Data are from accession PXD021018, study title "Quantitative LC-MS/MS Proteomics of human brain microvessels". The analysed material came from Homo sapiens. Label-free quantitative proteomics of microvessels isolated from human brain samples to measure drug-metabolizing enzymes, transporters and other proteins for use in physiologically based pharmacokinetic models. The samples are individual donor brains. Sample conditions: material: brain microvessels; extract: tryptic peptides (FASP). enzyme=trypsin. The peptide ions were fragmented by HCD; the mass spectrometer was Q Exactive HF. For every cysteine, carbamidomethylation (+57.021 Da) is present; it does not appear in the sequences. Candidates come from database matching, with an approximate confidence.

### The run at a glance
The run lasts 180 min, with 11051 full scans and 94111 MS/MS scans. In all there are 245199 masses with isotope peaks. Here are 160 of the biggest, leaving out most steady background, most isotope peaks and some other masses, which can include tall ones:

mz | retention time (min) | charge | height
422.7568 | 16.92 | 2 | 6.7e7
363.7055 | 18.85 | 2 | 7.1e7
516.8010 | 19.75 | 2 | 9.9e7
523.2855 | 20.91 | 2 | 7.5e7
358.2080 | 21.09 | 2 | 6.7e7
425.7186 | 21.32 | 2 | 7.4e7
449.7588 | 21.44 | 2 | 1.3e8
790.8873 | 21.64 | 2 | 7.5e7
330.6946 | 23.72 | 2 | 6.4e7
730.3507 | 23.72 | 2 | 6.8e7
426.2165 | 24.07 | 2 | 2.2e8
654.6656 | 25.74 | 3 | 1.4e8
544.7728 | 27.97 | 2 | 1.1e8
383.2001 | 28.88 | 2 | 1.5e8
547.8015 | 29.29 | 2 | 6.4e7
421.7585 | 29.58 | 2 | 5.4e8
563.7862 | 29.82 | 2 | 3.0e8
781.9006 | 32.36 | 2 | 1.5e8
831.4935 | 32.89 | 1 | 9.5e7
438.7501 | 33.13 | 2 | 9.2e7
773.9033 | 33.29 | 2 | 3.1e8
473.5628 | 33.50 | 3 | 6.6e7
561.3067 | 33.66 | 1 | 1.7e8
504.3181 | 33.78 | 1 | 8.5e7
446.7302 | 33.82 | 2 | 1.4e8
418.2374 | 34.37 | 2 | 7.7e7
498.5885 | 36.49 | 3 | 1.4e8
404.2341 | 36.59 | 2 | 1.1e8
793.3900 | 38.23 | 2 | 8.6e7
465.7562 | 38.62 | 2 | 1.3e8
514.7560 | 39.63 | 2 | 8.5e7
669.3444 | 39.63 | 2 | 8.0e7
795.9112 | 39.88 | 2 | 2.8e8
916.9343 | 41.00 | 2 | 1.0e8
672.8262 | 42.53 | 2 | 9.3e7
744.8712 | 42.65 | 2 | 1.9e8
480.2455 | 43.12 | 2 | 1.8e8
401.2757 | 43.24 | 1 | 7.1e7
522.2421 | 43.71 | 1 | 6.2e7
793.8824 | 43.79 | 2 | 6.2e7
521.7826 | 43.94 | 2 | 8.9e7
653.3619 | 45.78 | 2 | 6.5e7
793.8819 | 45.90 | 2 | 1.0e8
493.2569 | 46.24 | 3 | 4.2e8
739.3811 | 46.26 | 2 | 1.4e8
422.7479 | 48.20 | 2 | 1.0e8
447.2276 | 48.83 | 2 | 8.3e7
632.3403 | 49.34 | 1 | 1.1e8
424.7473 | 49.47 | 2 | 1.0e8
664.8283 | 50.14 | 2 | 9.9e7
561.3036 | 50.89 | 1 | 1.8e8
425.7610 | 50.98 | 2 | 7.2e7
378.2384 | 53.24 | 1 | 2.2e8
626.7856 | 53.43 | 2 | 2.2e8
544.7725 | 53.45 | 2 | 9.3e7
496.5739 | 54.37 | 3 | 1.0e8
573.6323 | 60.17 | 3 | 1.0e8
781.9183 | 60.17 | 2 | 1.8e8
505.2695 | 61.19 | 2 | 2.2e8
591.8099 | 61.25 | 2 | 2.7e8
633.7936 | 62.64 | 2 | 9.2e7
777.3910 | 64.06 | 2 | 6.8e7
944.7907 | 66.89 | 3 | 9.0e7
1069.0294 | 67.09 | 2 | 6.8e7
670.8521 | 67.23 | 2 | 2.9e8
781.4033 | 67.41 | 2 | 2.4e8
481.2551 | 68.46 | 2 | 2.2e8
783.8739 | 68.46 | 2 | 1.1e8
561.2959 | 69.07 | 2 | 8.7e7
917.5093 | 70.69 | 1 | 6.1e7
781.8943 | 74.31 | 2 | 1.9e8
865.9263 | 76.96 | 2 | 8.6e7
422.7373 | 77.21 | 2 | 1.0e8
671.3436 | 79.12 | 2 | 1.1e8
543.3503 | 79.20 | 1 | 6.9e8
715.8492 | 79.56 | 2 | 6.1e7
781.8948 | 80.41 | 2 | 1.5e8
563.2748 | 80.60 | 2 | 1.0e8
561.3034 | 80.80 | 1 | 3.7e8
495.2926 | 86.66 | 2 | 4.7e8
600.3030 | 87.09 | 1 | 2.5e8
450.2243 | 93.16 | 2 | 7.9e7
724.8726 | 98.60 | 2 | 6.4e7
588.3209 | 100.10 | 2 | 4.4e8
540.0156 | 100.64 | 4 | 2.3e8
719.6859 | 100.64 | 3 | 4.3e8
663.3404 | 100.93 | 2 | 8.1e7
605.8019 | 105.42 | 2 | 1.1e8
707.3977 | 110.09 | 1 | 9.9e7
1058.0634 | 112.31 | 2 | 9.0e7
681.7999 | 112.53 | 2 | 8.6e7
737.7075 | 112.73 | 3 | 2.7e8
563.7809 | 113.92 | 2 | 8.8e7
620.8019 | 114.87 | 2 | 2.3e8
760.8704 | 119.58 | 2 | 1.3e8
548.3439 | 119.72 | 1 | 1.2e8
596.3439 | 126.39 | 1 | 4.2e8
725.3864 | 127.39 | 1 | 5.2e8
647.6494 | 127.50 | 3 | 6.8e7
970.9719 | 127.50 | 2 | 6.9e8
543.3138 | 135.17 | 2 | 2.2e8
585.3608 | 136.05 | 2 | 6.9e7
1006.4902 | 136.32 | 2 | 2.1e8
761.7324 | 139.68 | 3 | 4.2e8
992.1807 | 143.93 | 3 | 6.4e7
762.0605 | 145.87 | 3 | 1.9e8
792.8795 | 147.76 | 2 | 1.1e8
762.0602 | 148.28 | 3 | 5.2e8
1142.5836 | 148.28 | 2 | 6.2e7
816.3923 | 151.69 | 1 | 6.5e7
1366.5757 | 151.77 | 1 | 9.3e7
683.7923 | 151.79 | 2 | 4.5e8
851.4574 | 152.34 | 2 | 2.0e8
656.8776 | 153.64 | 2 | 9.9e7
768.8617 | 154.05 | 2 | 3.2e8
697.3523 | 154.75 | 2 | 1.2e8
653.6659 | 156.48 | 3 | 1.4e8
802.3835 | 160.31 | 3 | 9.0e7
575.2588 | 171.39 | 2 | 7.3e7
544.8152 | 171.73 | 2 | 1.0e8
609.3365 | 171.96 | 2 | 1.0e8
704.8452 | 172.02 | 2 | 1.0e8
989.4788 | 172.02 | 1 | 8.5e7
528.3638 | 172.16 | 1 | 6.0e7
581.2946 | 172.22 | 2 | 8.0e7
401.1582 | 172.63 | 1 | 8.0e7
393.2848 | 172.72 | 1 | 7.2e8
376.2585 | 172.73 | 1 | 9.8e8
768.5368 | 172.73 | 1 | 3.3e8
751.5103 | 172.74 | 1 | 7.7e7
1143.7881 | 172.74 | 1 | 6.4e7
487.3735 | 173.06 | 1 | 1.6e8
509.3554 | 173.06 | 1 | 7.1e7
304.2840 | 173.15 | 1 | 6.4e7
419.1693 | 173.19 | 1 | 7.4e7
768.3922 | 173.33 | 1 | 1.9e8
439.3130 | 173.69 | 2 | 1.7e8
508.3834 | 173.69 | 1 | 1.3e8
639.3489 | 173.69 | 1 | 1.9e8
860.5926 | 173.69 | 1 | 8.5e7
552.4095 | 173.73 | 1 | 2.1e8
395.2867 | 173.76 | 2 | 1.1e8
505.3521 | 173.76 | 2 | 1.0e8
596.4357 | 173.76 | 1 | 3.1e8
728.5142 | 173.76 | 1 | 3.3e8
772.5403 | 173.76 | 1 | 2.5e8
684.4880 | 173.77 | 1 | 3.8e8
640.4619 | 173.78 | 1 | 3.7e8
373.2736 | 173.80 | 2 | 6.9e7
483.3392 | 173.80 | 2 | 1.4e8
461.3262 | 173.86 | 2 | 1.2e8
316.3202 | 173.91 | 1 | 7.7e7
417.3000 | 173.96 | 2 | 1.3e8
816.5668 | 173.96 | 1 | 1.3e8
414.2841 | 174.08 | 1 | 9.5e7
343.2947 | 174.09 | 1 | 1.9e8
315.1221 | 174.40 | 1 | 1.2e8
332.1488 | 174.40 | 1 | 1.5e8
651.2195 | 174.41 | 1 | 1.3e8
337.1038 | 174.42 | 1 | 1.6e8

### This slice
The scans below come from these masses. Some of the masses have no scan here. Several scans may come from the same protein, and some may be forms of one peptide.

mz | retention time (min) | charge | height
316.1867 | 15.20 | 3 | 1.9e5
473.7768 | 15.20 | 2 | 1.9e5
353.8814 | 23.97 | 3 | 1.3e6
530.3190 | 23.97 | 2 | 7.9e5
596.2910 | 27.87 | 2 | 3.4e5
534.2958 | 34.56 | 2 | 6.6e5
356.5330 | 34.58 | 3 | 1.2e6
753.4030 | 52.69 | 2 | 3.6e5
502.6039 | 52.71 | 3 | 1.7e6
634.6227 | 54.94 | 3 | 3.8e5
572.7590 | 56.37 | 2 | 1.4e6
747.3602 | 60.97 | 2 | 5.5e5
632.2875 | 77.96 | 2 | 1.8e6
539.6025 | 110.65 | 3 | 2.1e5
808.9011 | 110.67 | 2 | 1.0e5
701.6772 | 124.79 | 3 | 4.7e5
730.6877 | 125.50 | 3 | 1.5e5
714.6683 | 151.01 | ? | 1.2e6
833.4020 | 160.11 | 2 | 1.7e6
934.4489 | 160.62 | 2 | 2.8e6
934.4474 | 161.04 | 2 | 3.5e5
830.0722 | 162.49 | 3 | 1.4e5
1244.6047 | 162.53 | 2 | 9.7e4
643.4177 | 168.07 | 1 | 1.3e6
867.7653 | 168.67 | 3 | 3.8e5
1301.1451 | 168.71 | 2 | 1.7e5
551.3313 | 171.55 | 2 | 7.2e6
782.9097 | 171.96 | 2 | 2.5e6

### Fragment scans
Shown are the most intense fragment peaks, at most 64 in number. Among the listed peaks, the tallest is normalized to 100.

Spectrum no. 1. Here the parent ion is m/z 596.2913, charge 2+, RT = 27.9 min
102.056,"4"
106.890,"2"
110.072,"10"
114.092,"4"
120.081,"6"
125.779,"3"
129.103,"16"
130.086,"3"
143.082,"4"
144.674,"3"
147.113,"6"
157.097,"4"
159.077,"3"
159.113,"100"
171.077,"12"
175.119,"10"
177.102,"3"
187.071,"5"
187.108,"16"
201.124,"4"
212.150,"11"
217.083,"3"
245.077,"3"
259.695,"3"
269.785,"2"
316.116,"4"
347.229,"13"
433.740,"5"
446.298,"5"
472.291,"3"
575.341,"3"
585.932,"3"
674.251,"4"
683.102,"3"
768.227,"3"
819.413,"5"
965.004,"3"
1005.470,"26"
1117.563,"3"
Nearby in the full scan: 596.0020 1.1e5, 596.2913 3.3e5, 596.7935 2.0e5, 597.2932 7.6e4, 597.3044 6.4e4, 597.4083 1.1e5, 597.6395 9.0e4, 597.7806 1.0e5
Putative peptide: SVGEEDEVSIK [firm]
Source protein: GDP-L-fucose synthase (GFUS, Q13630)
Annotated peaks:
ion	m/z
immonium E	102.056
y1-H2O	129.103
y1-NH3	130.086
y1	147.113
internal VG	157.097
internal GE-CO	159.077
a2	159.113
internal GE	187.071
b2	187.108
internal SI	201.124
internal ED-CO	217.083
internal ED	245.077
internal GEE	316.116
y3	347.229
y4	446.298
y5	575.341
y7	819.413
y9	1005.470

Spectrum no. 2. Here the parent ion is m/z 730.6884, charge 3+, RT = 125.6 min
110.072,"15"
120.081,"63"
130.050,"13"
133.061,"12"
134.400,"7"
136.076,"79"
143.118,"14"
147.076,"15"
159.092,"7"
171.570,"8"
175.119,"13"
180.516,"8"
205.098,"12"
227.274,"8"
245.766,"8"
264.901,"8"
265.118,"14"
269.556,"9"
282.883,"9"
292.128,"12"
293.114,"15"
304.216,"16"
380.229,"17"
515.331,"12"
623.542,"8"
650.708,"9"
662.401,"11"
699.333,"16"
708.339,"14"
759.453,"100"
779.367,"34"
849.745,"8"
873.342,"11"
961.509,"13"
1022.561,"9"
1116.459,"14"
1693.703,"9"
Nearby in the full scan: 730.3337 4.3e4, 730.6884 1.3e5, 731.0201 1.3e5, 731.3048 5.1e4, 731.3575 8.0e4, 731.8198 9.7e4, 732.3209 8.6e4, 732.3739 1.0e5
Putative peptide: SGYSPEHDVSGISDPFLQVR [good]
Source protein: AP-1 complex subunit gamma-1 (AP1G1, O43747)
Annotated peaks:
ion	m/z
immonium H	110.072
immonium F	120.081
immonium Y	136.076
y1	175.119
y6^2	380.229
y4	515.331
y5	662.401
y6	759.453
b8	873.342
y8	961.509
b11	1116.459

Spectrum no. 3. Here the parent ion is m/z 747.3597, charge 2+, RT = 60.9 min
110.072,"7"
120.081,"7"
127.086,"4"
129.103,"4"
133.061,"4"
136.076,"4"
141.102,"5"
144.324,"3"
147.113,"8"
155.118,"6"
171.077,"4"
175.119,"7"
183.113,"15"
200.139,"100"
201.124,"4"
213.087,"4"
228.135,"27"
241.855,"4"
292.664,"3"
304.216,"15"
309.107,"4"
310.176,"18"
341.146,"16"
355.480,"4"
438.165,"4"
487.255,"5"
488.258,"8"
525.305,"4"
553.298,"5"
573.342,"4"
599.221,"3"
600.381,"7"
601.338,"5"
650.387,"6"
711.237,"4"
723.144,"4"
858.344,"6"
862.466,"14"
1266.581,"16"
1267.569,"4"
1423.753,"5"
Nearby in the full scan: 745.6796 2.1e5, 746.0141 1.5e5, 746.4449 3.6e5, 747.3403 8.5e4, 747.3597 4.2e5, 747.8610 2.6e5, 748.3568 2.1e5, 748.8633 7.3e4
Putative peptide: NIDSSDPDQLVYK [good]
Source protein: Integrin alpha-7 (ITGA7, Q13683)
Annotated peaks:
ion	m/z
y1-H2O	129.103
immonium Y	136.076
y1	147.113
a2	200.139
internal DP	213.087
b2	228.135
y2	310.176
internal PDQ	341.146
internal PDQLV	553.298
y5	650.387
y7	862.466
y11	1266.581

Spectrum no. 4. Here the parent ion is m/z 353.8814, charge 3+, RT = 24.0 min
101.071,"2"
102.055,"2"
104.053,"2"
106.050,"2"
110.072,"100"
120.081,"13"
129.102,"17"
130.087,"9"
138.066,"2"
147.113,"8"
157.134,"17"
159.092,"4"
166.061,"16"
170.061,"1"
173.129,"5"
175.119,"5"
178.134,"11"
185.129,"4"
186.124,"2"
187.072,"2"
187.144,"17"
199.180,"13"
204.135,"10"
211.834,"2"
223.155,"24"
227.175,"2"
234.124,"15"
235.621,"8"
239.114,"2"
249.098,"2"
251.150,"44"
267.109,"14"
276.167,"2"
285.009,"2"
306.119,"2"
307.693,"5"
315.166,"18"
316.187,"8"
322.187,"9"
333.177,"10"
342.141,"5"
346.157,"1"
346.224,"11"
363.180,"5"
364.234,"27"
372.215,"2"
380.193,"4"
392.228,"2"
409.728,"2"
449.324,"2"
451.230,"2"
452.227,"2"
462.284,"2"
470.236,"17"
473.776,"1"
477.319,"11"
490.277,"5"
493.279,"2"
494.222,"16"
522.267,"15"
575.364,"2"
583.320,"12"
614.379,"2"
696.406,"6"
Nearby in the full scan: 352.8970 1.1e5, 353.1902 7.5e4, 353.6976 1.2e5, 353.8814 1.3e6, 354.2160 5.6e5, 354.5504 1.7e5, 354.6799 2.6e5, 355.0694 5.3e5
Putative peptide: LHLLLHEGK [firm]
Source protein: Complement C4-A (C4A, P0C0L4) (or a close relative)
Annotated peaks:
ion	m/z
immonium E	102.055
immonium H	110.072
y1-H2O	129.102
y1-NH3	130.087
y1	147.113
y2-H2O	186.124
internal EG	187.072
internal LL-CO	199.180
y2	204.135
a2	223.155
internal LL	227.175
y4^2	235.621
internal HE-CO	239.114
internal HE-H2O	249.098
b2	251.150
internal HE	267.109
y3-H2O	315.166
y8^3	316.187
y3	333.177
b3-H2O	346.224
b3	364.234
internal LHE	380.193
a4	449.324
y4-H2O	452.227
y4	470.236
y8^2	473.776
b4	477.319
internal LLHE	493.279
y5	583.320
y6	696.406

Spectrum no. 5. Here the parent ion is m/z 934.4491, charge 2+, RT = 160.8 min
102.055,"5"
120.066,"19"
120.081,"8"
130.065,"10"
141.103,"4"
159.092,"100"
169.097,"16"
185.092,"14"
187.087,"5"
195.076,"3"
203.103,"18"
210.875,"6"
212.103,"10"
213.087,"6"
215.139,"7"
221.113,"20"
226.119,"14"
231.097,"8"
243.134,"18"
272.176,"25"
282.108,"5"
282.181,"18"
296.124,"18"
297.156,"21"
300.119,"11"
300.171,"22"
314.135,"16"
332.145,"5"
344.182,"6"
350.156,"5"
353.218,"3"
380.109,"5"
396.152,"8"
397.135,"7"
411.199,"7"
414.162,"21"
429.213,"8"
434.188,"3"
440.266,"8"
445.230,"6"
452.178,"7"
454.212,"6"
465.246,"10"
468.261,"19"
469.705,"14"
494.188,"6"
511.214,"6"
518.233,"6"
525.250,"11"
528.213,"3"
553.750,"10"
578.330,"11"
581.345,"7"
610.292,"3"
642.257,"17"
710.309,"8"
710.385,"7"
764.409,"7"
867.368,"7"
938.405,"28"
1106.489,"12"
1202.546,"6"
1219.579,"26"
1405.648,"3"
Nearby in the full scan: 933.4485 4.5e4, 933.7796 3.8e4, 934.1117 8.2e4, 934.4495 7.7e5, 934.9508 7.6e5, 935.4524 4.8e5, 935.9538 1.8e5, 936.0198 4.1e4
Putative peptide: NPSDPMPQAPALWIETT [firm]
Source protein: Complement C4-A (C4A, P0C0L4) (or a close relative)
Annotated peaks:
ion	m/z
y1-H2O	102.055
y1	120.066
internal AP-CO	141.103
immonium W	159.092
internal AP	169.097
internal PS	185.092
b2-NH3	195.076
y2-H2O	203.103
b2	212.103
internal DP	213.087
internal IE-CO	215.139
y2	221.113
internal PQ	226.119
internal ET	231.097
internal IE	243.134
internal LW-CO	272.176
b3-NH3	282.108
internal PAL	282.181
internal PQA	297.156
internal PSD	300.119
internal LW	300.171
y3-H2O	332.145
internal IET	344.182
y3	350.156
internal APAL	353.218
b4-H2O	396.152
b4-NH3	397.135
b4	414.162
internal WIE	429.213
y4-H2O	445.230
internal PMPQ	454.212
internal PQAPA	465.246
internal PALW	468.261
b5-NH3	494.188
b5	511.214
internal PMPQA	525.250
internal PSDPM	528.213
internal PQAPAL	578.330
internal PALWI	581.345
b6	642.257
internal PALWIE	710.385
b8	867.368
b9	938.405
b11	1106.489
b12-NH3	1202.546
b12	1219.579
b13	1405.648

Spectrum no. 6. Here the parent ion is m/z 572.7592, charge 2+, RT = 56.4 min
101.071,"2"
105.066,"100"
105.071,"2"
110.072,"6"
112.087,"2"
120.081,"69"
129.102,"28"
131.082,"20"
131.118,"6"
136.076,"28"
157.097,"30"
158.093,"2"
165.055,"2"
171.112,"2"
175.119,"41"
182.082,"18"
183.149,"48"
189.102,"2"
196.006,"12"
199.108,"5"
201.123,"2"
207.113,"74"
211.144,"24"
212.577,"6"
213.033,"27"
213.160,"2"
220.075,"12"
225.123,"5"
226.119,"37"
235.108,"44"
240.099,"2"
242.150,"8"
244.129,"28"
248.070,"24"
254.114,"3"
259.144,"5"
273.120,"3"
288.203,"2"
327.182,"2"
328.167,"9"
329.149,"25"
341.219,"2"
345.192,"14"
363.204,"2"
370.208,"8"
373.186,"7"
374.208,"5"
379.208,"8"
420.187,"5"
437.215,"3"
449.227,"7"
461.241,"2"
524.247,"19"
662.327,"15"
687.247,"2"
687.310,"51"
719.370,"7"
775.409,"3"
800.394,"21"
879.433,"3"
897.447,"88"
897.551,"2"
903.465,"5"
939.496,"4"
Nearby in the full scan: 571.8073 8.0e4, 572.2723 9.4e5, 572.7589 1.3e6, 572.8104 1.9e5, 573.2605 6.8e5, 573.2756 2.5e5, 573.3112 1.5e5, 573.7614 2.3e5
Putative peptide: SCPLYSFDR [firm]
Source protein: Integrin alpha-7 (ITGA7, Q13683)
Annotated peaks:
ion	m/z
immonium R-NH3	112.087
immonium F	120.081
immonium Y	136.076
y1-NH3	158.093
y1	175.119
a2	220.075
b2	248.070
y4-NH3^2	254.114
y2-NH3	273.120
internal PLY	374.208
y3-NH3	420.187
y3	437.215
y7^2	449.227
internal PLYS	461.241
y4	524.247
y5	687.310
y6	800.394
y7-H2O	879.433
y7	897.447

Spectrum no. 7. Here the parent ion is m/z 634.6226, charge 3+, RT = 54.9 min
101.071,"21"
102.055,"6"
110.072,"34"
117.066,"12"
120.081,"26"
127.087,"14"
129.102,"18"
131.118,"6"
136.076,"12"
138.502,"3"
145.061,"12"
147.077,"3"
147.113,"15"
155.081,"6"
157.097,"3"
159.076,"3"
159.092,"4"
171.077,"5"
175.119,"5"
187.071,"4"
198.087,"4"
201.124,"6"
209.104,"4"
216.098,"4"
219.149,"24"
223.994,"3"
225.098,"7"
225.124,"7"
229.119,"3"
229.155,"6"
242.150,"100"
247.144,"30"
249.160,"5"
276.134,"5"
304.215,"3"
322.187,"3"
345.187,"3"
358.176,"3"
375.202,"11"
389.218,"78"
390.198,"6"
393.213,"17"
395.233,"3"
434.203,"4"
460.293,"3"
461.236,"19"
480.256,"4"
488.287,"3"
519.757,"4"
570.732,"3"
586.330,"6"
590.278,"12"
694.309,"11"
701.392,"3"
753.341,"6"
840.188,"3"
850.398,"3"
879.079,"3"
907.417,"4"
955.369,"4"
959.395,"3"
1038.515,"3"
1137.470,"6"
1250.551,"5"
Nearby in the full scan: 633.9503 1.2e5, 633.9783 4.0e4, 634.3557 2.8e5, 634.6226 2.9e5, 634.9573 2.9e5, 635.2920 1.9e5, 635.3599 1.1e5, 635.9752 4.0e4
Putative peptide: GSADLAHLDDGPYEAGGEK [firm]
Source protein: Integrin alpha-7 (ITGA7, Q13683)
Annotated peaks:
ion	m/z
immonium E	102.055
immonium H	110.072
a2	117.066
y1-H2O	129.102
immonium Y	136.076
b2	145.061
y1	147.113
b3-H2O	198.087
b3	216.098
internal LAH	322.187
y4	390.198
y5	461.236
y6	590.278
y13^2	694.309
y7	753.341
y8	850.398
y9	907.417
y11	1137.470
y12	1250.551

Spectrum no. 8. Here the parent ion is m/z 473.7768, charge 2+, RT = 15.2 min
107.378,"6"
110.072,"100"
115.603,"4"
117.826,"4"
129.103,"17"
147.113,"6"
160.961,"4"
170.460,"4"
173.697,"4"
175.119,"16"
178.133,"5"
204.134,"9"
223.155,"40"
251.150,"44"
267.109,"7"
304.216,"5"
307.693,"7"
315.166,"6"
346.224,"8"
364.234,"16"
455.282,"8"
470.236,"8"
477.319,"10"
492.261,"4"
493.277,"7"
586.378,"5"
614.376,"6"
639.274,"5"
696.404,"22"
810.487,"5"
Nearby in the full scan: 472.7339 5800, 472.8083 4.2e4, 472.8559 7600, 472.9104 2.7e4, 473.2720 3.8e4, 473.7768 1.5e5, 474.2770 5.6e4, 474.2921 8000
Relative to scan 4, this peptide measures about 113.08 Da lighter. Shared peaks include that scan's y1, y2, y4 and y6. Moved by the same mass: scan 4's b3 to 251.150 (b2 here), b4 to 364.234 (b3 here).
Putative peptide: HLLLHEGK [firm]
Source protein: Complement C4-A (C4A, P0C0L4) (or a close relative)
Annotated peaks:
ion	m/z
immonium H	110.072
y1-H2O	129.103
y1	147.113
y2	204.134
a2	223.155
b2	251.150
internal HE	267.109
b5^2	307.693
y3-H2O	315.166
b3-H2O	346.224
b3	364.234
y4	470.236
b4	477.319
internal LLHE	493.277
b5	614.376
y6	696.404

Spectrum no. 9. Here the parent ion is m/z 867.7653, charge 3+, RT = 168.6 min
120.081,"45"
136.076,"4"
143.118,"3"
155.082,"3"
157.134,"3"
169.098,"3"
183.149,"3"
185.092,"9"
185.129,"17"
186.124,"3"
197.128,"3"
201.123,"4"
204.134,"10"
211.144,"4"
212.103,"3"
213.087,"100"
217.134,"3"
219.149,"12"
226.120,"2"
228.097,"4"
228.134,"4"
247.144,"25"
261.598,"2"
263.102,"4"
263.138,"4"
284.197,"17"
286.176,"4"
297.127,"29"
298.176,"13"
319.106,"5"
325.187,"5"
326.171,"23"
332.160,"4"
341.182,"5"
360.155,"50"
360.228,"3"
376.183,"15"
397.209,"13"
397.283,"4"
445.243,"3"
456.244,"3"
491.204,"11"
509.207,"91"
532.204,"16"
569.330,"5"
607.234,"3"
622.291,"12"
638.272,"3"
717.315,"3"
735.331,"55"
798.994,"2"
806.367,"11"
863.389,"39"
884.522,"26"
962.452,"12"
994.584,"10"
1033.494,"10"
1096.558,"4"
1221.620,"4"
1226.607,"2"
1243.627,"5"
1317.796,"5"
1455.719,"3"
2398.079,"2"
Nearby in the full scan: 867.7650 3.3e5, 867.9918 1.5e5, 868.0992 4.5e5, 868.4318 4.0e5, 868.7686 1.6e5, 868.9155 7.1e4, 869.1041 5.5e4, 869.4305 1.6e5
Putative peptide: LAVLGDLNQDGFPDIAVGAPFDGDGK [firm]
Source protein: Integrin alpha-7 (ITGA7, Q13683)
Annotated peaks:
ion	m/z
immonium F	120.081
a2	157.134
b2	185.129
y2-H2O	186.124
y2	204.134
internal GAP	226.120
internal AVG	228.134
b3	284.197
internal VGAP	325.187
internal PDI	326.171
internal FPD	360.155
y4	376.183
internal PDIA	397.209
b4	397.283
y5	491.204
internal PFDGD	532.204
b6	569.330
y6	638.272
y7-H2O	717.315
y7	735.331
y8	806.367
y9	863.389
y10	962.452
y11	1033.494
b11	1096.558
b12-NH3	1226.607
b12	1243.627
b14	1455.719

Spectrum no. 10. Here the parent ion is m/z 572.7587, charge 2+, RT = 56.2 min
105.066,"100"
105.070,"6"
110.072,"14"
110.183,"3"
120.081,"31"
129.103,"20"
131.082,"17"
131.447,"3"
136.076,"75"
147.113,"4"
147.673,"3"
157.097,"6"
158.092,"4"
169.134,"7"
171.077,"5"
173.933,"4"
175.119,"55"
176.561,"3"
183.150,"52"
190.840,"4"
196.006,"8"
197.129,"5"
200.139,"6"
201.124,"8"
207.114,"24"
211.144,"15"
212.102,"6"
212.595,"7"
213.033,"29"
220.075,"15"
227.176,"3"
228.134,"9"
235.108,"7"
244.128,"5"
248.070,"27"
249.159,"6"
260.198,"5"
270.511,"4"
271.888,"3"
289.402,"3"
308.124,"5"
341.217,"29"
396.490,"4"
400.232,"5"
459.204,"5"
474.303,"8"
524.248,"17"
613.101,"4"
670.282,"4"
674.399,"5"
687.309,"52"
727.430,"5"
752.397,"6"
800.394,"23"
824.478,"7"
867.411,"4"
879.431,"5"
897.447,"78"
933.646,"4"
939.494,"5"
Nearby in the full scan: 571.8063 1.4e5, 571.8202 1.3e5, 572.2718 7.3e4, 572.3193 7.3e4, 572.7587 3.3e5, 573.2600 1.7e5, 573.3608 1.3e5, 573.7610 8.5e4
The same precursor as scan 6 and at about the same time. Recurring here: that scan's b2, y1, y4, y5, y6 and y7.
Putative peptide: SCPLYSFDR [firm]
Source protein: Integrin alpha-7 (ITGA7, Q13683)
Annotated peaks:
ion	m/z
immonium F	120.081
immonium Y	136.076
y1-NH3	158.092
y1	175.119
internal PL-CO	183.150
internal SF-CO	207.114
internal PL	211.144
a2	220.075
internal SF	235.108
b2	248.070
y4	524.248
y5-NH3	670.282
y5	687.309
y6	800.394
y7-H2O	879.431
y7	897.447

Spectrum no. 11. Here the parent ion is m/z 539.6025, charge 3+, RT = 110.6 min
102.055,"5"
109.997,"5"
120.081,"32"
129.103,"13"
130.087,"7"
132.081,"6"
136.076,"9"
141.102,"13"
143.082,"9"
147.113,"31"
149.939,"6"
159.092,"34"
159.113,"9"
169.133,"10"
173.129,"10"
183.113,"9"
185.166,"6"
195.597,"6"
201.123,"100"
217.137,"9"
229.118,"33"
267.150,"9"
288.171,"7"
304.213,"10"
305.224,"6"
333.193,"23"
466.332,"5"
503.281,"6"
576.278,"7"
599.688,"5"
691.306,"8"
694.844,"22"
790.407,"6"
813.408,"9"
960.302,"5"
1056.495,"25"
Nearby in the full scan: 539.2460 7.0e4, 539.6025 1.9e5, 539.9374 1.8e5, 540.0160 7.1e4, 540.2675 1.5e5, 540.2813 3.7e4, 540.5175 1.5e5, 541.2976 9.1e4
Putative peptide: DLAIRDELDGGEWK [good]
Source protein: Integrin alpha-7 (ITGA7, Q13683)
Annotated peaks:
ion	m/z
immonium E	102.055
y1-H2O	129.103
y1-NH3	130.087
y1	147.113
immonium W	159.092
a2	201.123
b2	229.118
y2	333.193
y5	576.278
y6	691.306
y12^2	694.844
b7	813.408

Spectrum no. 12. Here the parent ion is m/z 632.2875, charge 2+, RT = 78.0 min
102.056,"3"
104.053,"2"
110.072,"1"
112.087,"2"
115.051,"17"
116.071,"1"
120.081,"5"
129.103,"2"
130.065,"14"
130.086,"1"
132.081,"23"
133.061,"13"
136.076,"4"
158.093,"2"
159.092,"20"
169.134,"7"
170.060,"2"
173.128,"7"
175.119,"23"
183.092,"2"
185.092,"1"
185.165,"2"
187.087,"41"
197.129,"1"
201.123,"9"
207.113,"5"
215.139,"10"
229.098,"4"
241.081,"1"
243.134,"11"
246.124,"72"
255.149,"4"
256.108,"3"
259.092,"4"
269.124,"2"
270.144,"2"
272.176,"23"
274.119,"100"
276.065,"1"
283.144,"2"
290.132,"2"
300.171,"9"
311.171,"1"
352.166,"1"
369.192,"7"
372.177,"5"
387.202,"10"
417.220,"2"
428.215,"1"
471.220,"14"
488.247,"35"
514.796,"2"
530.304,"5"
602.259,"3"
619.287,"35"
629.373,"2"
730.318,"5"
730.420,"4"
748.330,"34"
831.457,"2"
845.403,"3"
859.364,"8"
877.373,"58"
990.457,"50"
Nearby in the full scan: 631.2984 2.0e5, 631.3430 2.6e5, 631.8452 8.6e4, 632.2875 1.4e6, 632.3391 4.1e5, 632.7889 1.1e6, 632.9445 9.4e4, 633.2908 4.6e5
Putative peptide: SWIEEMPSER [firm]
Source protein: Complement C4-A (C4A, P0C0L4) (or a close relative)
Annotated peaks:
ion	m/z
immonium E	102.056
immonium M	104.053
immonium R-NH3	112.087
y1-NH3	158.093
immonium W	159.092
y1	175.119
internal PS	185.092
internal IE-CO	215.139
internal EE-H2O	241.081
internal IE	243.134
a2	246.124
b2-H2O	256.108
internal EE	259.092
internal WI-CO	272.176
b2	274.119
internal WI	300.171
b3-H2O	369.192
internal IEE	372.177
b3	387.202
y4-NH3	471.220
y4	488.247
y5-NH3	602.259
y5	619.287
y6-H2O	730.318
y6	748.330
y7-H2O	859.364
y7	877.373
y8	990.457

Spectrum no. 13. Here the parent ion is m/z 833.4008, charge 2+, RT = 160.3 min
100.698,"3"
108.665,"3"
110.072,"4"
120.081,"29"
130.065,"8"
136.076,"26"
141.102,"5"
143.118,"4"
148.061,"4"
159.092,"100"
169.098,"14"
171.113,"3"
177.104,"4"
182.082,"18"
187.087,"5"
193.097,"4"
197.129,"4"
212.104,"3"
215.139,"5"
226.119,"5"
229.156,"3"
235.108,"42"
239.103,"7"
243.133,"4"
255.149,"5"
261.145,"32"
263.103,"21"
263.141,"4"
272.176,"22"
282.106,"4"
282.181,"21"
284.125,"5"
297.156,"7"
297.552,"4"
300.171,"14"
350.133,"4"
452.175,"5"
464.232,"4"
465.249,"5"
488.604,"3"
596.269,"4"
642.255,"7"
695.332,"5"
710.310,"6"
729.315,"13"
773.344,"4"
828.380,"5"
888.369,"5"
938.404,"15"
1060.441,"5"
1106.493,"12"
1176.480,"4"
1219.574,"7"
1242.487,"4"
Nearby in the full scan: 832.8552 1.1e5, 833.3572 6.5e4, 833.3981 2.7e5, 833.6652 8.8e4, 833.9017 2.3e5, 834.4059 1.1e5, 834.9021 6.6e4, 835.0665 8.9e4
Relative to scan 5, the neutral mass is about 202.10 Da lighter. Recurring here: scan 5's b2, b6, b9, b11 and b12. Moved by the same mass: that scan's y3 to 148.061 (y1 here).
Putative peptide: NPSDPMPQAPALWIE [firm]
Source protein: Complement C4-A (C4A, P0C0L4) (or a close relative)
Annotated peaks:
ion	m/z
y1	148.061
immonium W	159.092
b2	212.104
y2-H2O	243.133
y2	261.145
b3-NH3	282.106
internal PAL	282.181
internal PQA	297.156
internal PQAPA	465.249
b6	642.255
b9	938.404
b11	1106.493
b12	1219.574

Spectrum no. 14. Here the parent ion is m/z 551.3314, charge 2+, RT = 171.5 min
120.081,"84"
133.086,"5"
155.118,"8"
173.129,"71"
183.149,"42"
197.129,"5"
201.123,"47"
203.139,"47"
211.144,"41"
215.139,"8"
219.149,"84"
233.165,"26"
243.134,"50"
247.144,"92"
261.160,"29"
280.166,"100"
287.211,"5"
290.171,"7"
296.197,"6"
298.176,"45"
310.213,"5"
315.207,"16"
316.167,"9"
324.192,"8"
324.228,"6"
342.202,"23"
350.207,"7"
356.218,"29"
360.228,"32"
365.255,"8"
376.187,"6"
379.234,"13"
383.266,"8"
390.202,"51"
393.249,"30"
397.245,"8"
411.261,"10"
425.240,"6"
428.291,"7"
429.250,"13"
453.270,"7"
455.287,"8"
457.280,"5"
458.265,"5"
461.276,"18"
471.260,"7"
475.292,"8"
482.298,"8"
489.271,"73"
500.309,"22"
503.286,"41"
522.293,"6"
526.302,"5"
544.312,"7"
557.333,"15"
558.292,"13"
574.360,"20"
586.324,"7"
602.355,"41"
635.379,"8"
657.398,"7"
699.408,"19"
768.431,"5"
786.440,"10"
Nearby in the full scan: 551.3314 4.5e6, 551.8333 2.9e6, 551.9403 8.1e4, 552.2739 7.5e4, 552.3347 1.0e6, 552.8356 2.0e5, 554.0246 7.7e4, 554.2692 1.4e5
Putative peptide: VFIELPLSIA [firm]
Source protein: Integrin alpha-7 (ITGA7, Q13683)
Annotated peaks:
ion	m/z
immonium F	120.081
y2	203.139
a2	219.149
b2	247.144
internal PLS-H2O	280.166
y3	290.171
internal PLS	298.176
internal LPL	324.228
internal IEL	356.218
b3	360.228
internal FIE	390.202
internal LPLS	411.261
internal IELP	453.270
a4	461.276
b4-H2O	471.260
y5-H2O	482.298
b4	489.271
y5	500.309
internal FIEL	503.286
a5	574.360
b5	602.355
b6	699.408

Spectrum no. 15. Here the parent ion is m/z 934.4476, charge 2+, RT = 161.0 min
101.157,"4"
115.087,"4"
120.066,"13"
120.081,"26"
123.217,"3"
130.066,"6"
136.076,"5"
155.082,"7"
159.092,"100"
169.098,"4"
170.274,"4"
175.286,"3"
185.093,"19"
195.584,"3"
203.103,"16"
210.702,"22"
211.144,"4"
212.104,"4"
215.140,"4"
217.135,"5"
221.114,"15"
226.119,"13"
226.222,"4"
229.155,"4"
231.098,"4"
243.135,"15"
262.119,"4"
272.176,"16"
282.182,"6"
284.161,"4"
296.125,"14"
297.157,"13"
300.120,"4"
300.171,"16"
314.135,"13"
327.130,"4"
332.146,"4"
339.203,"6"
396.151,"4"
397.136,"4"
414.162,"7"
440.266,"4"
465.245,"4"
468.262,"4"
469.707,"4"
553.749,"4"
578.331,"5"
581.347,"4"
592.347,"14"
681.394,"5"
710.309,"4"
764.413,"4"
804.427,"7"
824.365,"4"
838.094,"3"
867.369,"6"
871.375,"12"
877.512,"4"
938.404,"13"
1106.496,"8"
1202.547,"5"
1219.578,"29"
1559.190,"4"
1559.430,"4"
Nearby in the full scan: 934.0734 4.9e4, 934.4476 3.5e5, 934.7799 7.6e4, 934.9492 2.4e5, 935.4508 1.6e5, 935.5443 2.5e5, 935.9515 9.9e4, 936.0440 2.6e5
The same precursor as scan 5 and at about the same time. Recurring here: scan 5's b2, b4, b8, b9, b11, b12, y1 and y2.
Putative peptide: NPSDPMPQAPALWIETT [firm]
Source protein: Complement C4-A (C4A, P0C0L4) (or a close relative)
Annotated peaks:
ion	m/z
y1	120.066
immonium W	159.092
y2-H2O	203.103
b2	212.104
y2	221.114
internal PAL	282.182
internal PQA	297.157
internal PSD	300.120
y3-H2O	332.146
b4-H2O	396.151
b4-NH3	397.136
b4	414.162
internal PQAPA	465.245
internal PALW	468.262
internal PQAPAL	578.331
internal PALWI	581.347
b8	867.369
b9	938.404
b11	1106.496
b12-NH3	1202.547
b12	1219.578

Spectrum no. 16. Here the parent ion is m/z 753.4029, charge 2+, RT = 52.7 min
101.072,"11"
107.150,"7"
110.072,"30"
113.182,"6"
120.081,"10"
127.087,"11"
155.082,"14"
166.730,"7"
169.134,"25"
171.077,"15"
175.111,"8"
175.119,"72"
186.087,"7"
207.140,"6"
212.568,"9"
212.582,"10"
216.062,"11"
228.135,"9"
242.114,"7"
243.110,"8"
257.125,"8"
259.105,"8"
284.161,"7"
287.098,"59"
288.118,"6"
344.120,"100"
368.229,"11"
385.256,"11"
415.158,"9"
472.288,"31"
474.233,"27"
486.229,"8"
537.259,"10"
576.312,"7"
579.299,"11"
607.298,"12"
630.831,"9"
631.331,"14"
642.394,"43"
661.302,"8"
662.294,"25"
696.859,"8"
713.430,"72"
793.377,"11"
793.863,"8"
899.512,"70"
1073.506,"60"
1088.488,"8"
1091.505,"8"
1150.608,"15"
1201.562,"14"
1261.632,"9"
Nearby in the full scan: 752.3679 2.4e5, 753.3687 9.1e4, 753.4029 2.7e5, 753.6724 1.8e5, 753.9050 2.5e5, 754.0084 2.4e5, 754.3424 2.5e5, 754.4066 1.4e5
Putative peptide: LNQGGHWAGISPLR [firm]
Source protein: Integrin alpha-7 (ITGA7, Q13683)
Annotated peaks:
ion	m/z
immonium Q	101.072
immonium H	110.072
y1	175.119
internal QG	186.087
b2	228.135
internal NQ	243.110
y3-NH3	368.229
y3	385.256
y4	472.288
a6	579.299
b6	607.298
y12-H2O^2	630.831
y12-NH3^2	631.331
y6	642.394
y13^2	696.859
y7	713.430
b7	793.377
y8	899.512
y11	1150.608
b12-NH3	1201.562
y12-NH3	1261.632

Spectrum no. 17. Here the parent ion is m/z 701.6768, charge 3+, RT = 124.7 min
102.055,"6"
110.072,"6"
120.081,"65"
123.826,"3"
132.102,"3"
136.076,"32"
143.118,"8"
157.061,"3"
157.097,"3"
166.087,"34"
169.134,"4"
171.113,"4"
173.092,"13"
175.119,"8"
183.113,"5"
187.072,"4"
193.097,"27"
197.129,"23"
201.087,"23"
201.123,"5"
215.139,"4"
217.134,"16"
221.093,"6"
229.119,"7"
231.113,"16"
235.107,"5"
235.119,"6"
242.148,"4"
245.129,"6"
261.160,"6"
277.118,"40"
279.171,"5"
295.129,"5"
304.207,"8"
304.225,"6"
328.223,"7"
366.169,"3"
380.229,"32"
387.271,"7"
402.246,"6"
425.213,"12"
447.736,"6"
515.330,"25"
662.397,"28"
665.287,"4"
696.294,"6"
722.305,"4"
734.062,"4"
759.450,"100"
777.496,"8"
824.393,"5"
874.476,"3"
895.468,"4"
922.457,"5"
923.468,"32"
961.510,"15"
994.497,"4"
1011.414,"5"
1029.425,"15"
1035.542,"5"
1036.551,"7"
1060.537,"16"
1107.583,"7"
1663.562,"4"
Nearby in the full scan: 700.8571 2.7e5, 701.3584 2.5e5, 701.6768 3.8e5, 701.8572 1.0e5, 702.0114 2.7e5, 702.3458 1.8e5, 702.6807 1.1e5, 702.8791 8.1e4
Compared with scan 2, the neutral mass is about 87.03 Da lighter. Recurring here: that scan's y1, y4, y5, y6, y6^2 and y8. Shifted by that mass: scan 2's b11 to 1029.425 (b10 here).
Putative peptide: GYSPEHDVSGISDPFLQVR [firm]
Source protein: AP-1 complex subunit gamma-1 (AP1G1, O43747)
Annotated peaks:
ion	m/z
immonium E	102.055
immonium H	110.072
immonium F	120.081
immonium Y	136.076
internal GI-CO	143.118
internal GI	171.113
y1	175.119
internal IS-H2O	183.113
a2	193.097
internal IS	201.123
internal PF-CO	217.134
b2	221.093
internal LQ	242.148
internal PF	245.129
internal FL	261.160
y6^2	380.229
y3	402.246
y4	515.330
y5	662.397
internal PEHDVS	665.287
y6	759.450
y7	874.476
y8	961.510
b10-H2O	1011.414
b10	1029.425

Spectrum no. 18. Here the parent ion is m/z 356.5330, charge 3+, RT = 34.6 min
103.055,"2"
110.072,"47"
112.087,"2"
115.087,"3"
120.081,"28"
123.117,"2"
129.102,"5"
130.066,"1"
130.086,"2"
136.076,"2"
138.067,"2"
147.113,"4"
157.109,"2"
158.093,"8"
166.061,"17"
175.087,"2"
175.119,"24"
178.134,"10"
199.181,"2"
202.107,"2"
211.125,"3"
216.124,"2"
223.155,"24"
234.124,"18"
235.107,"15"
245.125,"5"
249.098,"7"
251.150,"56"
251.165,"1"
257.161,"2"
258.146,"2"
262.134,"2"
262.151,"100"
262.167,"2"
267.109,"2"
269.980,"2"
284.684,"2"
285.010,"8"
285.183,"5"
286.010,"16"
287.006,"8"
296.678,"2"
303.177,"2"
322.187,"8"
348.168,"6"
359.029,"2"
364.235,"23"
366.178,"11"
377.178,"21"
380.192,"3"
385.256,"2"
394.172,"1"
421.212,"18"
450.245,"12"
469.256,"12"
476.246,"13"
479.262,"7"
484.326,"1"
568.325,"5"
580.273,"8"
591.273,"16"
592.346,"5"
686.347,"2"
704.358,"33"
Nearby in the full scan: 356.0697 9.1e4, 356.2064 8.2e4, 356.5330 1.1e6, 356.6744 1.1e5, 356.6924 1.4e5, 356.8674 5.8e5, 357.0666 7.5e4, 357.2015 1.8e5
Putative peptide: ILHLDVDSR [firm]
Source protein: Integrin alpha-7 (ITGA7, Q13683)
Annotated peaks:
ion	m/z
immonium H	110.072
immonium R-NH3	112.087
y1-H2O	157.109
y1-NH3	158.093
y1	175.119
a2	199.181
internal LH-CO	223.155
y2-NH3	245.125
internal LH	251.150
y2	262.151
b5^2	296.678
b3	364.235
internal HLD	366.178
y3	377.178
y7^2	421.212
y4	476.246
internal LHLD	479.262
y5	591.273
b5	592.346
y6-H2O	686.347
y6	704.358

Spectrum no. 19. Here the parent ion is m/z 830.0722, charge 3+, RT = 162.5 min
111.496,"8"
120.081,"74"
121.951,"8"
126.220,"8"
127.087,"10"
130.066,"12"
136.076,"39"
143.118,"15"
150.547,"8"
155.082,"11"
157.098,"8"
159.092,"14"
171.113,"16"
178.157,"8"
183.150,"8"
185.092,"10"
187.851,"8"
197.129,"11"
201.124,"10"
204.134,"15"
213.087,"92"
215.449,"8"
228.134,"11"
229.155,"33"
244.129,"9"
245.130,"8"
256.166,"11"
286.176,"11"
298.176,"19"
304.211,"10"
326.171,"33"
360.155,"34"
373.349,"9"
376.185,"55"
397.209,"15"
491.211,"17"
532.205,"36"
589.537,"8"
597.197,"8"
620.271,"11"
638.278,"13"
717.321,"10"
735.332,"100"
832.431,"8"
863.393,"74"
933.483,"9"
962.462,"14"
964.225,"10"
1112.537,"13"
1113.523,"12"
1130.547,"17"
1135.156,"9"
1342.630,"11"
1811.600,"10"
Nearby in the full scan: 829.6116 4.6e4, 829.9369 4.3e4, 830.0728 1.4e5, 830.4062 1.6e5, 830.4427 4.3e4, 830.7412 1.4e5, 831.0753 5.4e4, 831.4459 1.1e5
Relative to scan 9, this peptide measures about 113.08 Da lighter. The peaks in common include that scan's y2, y4, y5, y6, y7, y9 and y10. Moved by the same mass: scan 9's b3 to 171.113 (b2 here), b12 to 1130.547 (b11 here), b14 to 1342.630 (b13 here).
Putative peptide: AVLGDLNQDGFPDIAVGAPFDGDGK [good]
Source protein: Integrin alpha-7 (ITGA7, Q13683)
Annotated peaks:
ion	m/z
immonium F	120.081
a2	143.118
internal VG	157.098
b2	171.113
internal PD-CO	185.092
y2	204.134
internal PD	213.087
internal LN	228.134
internal FP	245.130
internal PDI	326.171
internal FPD	360.155
y4	376.185
internal PDIA	397.209
y5	491.211
internal PFDGD	532.205
y6-H2O	620.271
y6	638.278
y7-H2O	717.321
y7	735.332
y9	863.393
y10	962.462
b11-H2O	1112.537
b11-NH3	1113.523
b11	1130.547
b13	1342.630

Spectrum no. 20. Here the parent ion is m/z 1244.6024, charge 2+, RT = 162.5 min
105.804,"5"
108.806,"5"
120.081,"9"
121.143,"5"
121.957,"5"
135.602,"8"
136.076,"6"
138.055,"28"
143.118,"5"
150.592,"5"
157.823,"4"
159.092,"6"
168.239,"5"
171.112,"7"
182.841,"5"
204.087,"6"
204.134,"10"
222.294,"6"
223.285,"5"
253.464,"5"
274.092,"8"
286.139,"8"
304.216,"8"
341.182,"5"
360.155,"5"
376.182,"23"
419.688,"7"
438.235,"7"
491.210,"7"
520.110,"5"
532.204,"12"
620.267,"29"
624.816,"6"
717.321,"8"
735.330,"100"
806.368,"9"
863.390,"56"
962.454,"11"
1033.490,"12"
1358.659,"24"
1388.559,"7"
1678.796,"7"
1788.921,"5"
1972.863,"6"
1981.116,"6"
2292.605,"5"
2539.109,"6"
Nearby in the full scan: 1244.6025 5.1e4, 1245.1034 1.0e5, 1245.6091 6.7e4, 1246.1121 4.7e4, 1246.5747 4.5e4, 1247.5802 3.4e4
Same neutral mass as scan 19, in a different charge state and at about the same time. Shared peaks include scan 19's b2, y2, y4, y5, y7, y9 and y10.
Putative peptide: AVLGDLNQDGFPDIAVGAPFDGDGK [good]
Source protein: Integrin alpha-7 (ITGA7, Q13683)
Annotated peaks:
ion	m/z
immonium F	120.081
a2	143.118
b2	171.112
y2	204.134
internal LGD	286.139
internal FPD	360.155
y4	376.182
b5-H2O	438.235
y5	491.210
internal PFDGD	532.204
y6-H2O	620.267
y7-H2O	717.321
y7	735.330
y8	806.368
y9	863.390
y10	962.454
y11	1033.490
y14	1358.659

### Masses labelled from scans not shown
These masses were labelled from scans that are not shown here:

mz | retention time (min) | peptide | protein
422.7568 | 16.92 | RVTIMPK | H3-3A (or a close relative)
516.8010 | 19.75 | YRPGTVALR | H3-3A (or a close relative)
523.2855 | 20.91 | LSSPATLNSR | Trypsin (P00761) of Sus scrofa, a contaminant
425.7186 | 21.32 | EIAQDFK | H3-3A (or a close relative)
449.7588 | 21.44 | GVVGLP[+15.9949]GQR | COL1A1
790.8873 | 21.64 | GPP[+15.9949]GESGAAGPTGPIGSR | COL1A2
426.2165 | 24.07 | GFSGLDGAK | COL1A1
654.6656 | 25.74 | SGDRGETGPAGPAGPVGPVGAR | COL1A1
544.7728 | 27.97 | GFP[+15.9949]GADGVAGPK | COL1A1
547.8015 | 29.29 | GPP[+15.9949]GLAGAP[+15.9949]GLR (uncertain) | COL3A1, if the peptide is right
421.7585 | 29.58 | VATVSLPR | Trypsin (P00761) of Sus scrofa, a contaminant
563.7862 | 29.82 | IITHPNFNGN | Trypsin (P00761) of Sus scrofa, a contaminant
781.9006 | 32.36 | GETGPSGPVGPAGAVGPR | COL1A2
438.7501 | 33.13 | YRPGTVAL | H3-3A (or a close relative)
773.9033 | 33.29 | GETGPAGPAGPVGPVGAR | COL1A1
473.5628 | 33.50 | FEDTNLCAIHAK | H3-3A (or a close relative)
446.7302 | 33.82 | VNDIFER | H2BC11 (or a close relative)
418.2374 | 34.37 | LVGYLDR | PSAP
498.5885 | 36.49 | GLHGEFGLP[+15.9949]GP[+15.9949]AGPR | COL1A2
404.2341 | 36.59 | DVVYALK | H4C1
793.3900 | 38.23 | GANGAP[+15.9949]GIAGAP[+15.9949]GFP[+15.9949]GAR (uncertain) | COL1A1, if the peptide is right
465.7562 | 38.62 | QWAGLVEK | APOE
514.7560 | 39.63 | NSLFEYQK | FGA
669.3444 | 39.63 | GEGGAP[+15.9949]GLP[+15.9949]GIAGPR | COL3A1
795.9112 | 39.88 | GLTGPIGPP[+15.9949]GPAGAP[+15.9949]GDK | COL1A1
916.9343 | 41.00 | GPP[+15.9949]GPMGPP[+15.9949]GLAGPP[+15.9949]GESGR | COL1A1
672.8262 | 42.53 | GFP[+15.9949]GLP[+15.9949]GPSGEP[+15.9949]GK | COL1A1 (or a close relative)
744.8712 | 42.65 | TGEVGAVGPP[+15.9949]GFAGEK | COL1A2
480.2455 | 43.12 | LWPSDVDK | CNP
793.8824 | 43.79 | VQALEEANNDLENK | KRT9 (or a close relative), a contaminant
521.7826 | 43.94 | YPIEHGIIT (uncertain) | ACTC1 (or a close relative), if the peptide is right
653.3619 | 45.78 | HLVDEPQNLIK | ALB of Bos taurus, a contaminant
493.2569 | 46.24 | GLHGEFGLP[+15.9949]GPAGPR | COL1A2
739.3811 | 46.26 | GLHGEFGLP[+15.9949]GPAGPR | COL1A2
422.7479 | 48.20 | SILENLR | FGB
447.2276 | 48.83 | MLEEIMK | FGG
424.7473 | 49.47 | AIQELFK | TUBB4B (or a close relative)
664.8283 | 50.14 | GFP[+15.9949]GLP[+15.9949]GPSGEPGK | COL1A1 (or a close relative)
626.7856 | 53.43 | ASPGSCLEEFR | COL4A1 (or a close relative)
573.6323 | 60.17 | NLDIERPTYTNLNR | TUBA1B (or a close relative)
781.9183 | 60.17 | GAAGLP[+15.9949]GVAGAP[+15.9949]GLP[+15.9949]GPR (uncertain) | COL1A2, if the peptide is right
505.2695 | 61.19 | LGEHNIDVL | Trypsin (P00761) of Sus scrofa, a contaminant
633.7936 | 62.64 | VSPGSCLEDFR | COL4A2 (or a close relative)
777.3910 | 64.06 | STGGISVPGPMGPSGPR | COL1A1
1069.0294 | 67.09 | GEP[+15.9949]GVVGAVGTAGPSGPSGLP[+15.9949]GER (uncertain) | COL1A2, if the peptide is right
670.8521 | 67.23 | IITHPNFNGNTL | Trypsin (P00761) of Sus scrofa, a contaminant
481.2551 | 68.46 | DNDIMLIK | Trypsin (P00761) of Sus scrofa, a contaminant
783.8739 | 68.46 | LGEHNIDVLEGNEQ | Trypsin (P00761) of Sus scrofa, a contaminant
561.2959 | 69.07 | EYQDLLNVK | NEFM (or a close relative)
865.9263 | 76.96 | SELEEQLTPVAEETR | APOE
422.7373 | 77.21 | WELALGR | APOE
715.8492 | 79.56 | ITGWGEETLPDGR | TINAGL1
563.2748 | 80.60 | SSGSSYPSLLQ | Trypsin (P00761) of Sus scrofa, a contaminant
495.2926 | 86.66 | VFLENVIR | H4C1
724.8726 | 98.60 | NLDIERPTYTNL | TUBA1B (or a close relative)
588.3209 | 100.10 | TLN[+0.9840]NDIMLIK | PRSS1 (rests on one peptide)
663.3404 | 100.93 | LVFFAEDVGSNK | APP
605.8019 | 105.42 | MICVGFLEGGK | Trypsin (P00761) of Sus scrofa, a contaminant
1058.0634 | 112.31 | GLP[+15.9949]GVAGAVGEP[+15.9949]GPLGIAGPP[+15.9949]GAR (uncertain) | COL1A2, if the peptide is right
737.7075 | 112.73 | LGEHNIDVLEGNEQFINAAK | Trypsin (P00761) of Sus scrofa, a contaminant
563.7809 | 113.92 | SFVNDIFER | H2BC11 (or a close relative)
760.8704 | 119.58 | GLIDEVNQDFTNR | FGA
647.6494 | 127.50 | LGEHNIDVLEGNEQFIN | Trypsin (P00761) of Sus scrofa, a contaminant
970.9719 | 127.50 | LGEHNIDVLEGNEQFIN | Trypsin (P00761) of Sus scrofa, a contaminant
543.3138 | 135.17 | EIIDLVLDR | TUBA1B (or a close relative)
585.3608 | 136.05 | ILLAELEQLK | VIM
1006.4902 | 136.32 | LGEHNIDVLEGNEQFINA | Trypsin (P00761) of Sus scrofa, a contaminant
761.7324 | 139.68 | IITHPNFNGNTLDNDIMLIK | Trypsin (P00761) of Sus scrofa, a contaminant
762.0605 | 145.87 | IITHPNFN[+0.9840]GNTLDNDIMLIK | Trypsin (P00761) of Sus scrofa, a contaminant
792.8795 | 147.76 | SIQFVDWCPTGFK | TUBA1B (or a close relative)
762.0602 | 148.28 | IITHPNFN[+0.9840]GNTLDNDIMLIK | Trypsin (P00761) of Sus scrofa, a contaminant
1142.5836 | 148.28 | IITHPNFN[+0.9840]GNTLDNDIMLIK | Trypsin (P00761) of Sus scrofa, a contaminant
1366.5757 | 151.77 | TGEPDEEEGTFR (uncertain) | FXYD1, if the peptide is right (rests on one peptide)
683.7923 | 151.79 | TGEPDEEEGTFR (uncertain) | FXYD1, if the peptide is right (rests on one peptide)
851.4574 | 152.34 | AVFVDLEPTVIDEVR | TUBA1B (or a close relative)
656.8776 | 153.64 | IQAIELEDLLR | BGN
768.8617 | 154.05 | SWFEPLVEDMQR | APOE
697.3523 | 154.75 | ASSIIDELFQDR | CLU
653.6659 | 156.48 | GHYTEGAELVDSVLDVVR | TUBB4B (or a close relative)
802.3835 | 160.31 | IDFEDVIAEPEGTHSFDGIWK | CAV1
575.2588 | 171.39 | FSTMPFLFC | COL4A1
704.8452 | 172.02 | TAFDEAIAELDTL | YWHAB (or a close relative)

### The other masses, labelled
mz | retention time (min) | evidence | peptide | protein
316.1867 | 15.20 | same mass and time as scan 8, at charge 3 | HLLLHEGK | C4A (or a close relative)
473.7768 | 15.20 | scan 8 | HLLLHEGK | C4A (or a close relative)
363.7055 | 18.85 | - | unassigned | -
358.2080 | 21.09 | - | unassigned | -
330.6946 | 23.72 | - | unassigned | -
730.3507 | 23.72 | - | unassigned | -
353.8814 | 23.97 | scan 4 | LHLLLHEGK | C4A (or a close relative)
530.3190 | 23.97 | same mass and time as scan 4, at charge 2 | LHLLLHEGK | C4A (or a close relative)
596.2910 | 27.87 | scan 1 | SVGEEDEVSIK | GFUS
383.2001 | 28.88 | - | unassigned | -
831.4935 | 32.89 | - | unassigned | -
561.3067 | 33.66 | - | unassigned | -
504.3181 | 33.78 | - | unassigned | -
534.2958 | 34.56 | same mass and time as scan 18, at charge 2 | ILHLDVDSR | ITGA7
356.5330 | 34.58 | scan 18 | ILHLDVDSR | ITGA7
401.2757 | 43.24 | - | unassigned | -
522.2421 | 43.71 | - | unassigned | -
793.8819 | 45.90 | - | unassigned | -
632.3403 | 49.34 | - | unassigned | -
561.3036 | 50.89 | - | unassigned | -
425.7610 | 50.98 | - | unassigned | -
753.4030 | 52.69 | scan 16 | LNQGGHWAGISPLR | ITGA7
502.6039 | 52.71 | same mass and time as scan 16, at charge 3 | LNQGGHWAGISPLR | ITGA7
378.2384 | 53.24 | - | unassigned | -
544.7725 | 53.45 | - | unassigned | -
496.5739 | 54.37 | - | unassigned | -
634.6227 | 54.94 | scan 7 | GSADLAHLDDGPYEAGGEK | ITGA7
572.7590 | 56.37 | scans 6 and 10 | SCPLYSFDR | ITGA7
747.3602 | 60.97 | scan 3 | NIDSSDPDQLVYK | ITGA7
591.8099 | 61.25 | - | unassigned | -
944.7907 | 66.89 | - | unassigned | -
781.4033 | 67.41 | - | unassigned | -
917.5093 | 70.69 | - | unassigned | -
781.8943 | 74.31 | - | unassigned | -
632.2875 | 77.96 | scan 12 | SWIEEMPSER | C4A (or a close relative)
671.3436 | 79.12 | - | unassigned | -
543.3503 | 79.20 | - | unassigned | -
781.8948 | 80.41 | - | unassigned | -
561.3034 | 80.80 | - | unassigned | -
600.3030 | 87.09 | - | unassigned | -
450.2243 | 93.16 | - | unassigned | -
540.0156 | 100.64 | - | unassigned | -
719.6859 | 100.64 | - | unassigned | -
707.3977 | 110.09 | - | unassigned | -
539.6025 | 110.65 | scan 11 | DLAIRDELDGGEWK | ITGA7
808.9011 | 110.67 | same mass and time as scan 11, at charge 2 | DLAIRDELDGGEWK | ITGA7
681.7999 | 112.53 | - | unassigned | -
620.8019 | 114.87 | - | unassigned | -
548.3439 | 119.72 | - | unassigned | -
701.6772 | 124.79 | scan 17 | GYSPEHDVSGISDPFLQVR | AP1G1
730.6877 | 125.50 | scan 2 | SGYSPEHDVSGISDPFLQVR | AP1G1
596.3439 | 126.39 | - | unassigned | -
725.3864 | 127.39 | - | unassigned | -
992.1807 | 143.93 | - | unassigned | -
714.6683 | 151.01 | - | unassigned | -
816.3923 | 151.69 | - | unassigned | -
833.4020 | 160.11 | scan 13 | NPSDPMPQAPALWIE | C4A (or a close relative)
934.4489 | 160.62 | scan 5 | NPSDPMPQAPALWIETT | C4A (or a close relative)
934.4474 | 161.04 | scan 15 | NPSDPMPQAPALWIETT | C4A (or a close relative)
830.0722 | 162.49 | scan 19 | AVLGDLNQDGFPDIAVGAPFDGDGK | ITGA7
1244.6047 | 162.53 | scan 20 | AVLGDLNQDGFPDIAVGAPFDGDGK | ITGA7
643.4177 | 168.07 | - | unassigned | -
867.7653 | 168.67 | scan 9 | LAVLGDLNQDGFPDIAVGAPFDGDGK | ITGA7
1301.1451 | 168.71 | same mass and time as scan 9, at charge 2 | LAVLGDLNQDGFPDIAVGAPFDGDGK | ITGA7
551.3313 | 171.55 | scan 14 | VFIELPLSIA | ITGA7
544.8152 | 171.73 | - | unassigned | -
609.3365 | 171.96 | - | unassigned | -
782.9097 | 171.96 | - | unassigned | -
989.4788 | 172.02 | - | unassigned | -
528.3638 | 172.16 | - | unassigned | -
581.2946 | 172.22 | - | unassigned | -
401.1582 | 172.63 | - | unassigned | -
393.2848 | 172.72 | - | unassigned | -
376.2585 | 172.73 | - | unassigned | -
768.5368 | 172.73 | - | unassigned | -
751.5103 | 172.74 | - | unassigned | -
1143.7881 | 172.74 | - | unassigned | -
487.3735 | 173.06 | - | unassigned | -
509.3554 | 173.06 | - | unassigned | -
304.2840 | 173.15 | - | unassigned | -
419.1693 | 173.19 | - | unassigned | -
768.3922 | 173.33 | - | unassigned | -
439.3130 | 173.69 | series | probably a PEG-type polymer or detergent, one of a series 44.026 Da apart in neutral mass | -
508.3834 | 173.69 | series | probably a PEG-type polymer or detergent, one of a series 44.026 Da apart in neutral mass | -
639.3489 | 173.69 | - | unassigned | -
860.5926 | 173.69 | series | probably a PEG-type polymer or detergent, one of a series 44.026 Da apart in neutral mass | -
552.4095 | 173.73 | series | probably a PEG-type polymer or detergent, one of a series 44.026 Da apart in neutral mass | -
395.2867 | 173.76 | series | probably a PEG-type polymer or detergent, one of a series 44.026 Da apart in neutral mass | -
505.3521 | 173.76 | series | probably a PEG-type polymer or detergent, one of a series 44.026 Da apart in neutral mass | -
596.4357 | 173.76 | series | probably a PEG-type polymer or detergent, one of a series 44.026 Da apart in neutral mass | -
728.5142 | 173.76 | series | probably a PEG-type polymer or detergent, one of a series 44.026 Da apart in neutral mass | -
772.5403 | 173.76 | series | probably a PEG-type polymer or detergent, one of a series 44.026 Da apart in neutral mass | -
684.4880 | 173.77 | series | probably a PEG-type polymer or detergent, one of a series 44.026 Da apart in neutral mass | -
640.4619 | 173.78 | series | probably a PEG-type polymer or detergent, one of a series 44.026 Da apart in neutral mass | -
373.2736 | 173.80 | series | probably a PEG-type polymer or detergent, one of a series 44.026 Da apart in neutral mass | -
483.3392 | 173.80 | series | probably a PEG-type polymer or detergent, one of a series 44.026 Da apart in neutral mass | -
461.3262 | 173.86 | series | probably a PEG-type polymer or detergent, one of a series 44.026 Da apart in neutral mass | -
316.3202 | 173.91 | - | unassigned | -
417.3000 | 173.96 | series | probably a PEG-type polymer or detergent, one of a series 44.026 Da apart in neutral mass | -
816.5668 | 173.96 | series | probably a PEG-type polymer or detergent, one of a series 44.026 Da apart in neutral mass | -
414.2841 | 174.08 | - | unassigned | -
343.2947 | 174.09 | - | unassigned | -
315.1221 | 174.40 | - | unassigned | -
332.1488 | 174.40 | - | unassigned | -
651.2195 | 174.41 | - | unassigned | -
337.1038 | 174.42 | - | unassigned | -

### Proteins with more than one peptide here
- Scans 2 and 17: 2 peptides of AP-1 complex subunit gamma-1 (AP1G1, O43747). These scans cover residues 229-248 of its 822 residues.
- Scans 3, 6, 7, 9, 10, 11, 14, 16, 18, 19 and 20: 9 peptides of Integrin alpha-7 (ITGA7, Q13683). These scans cover residues 169-182, 234-252, 274-286, 403-416, 429-454, 845-854, 945-953 and 1005-1013 of its 1181 residues.
- Scans 4, 5, 8, 12, 13 and 15: 5 peptides of Complement C4-A (C4A, P0C0L4). These scans cover residues 1249-1265, 1270-1278 and 1707-1716 of its 1744 residues. Each could also come from a close relative.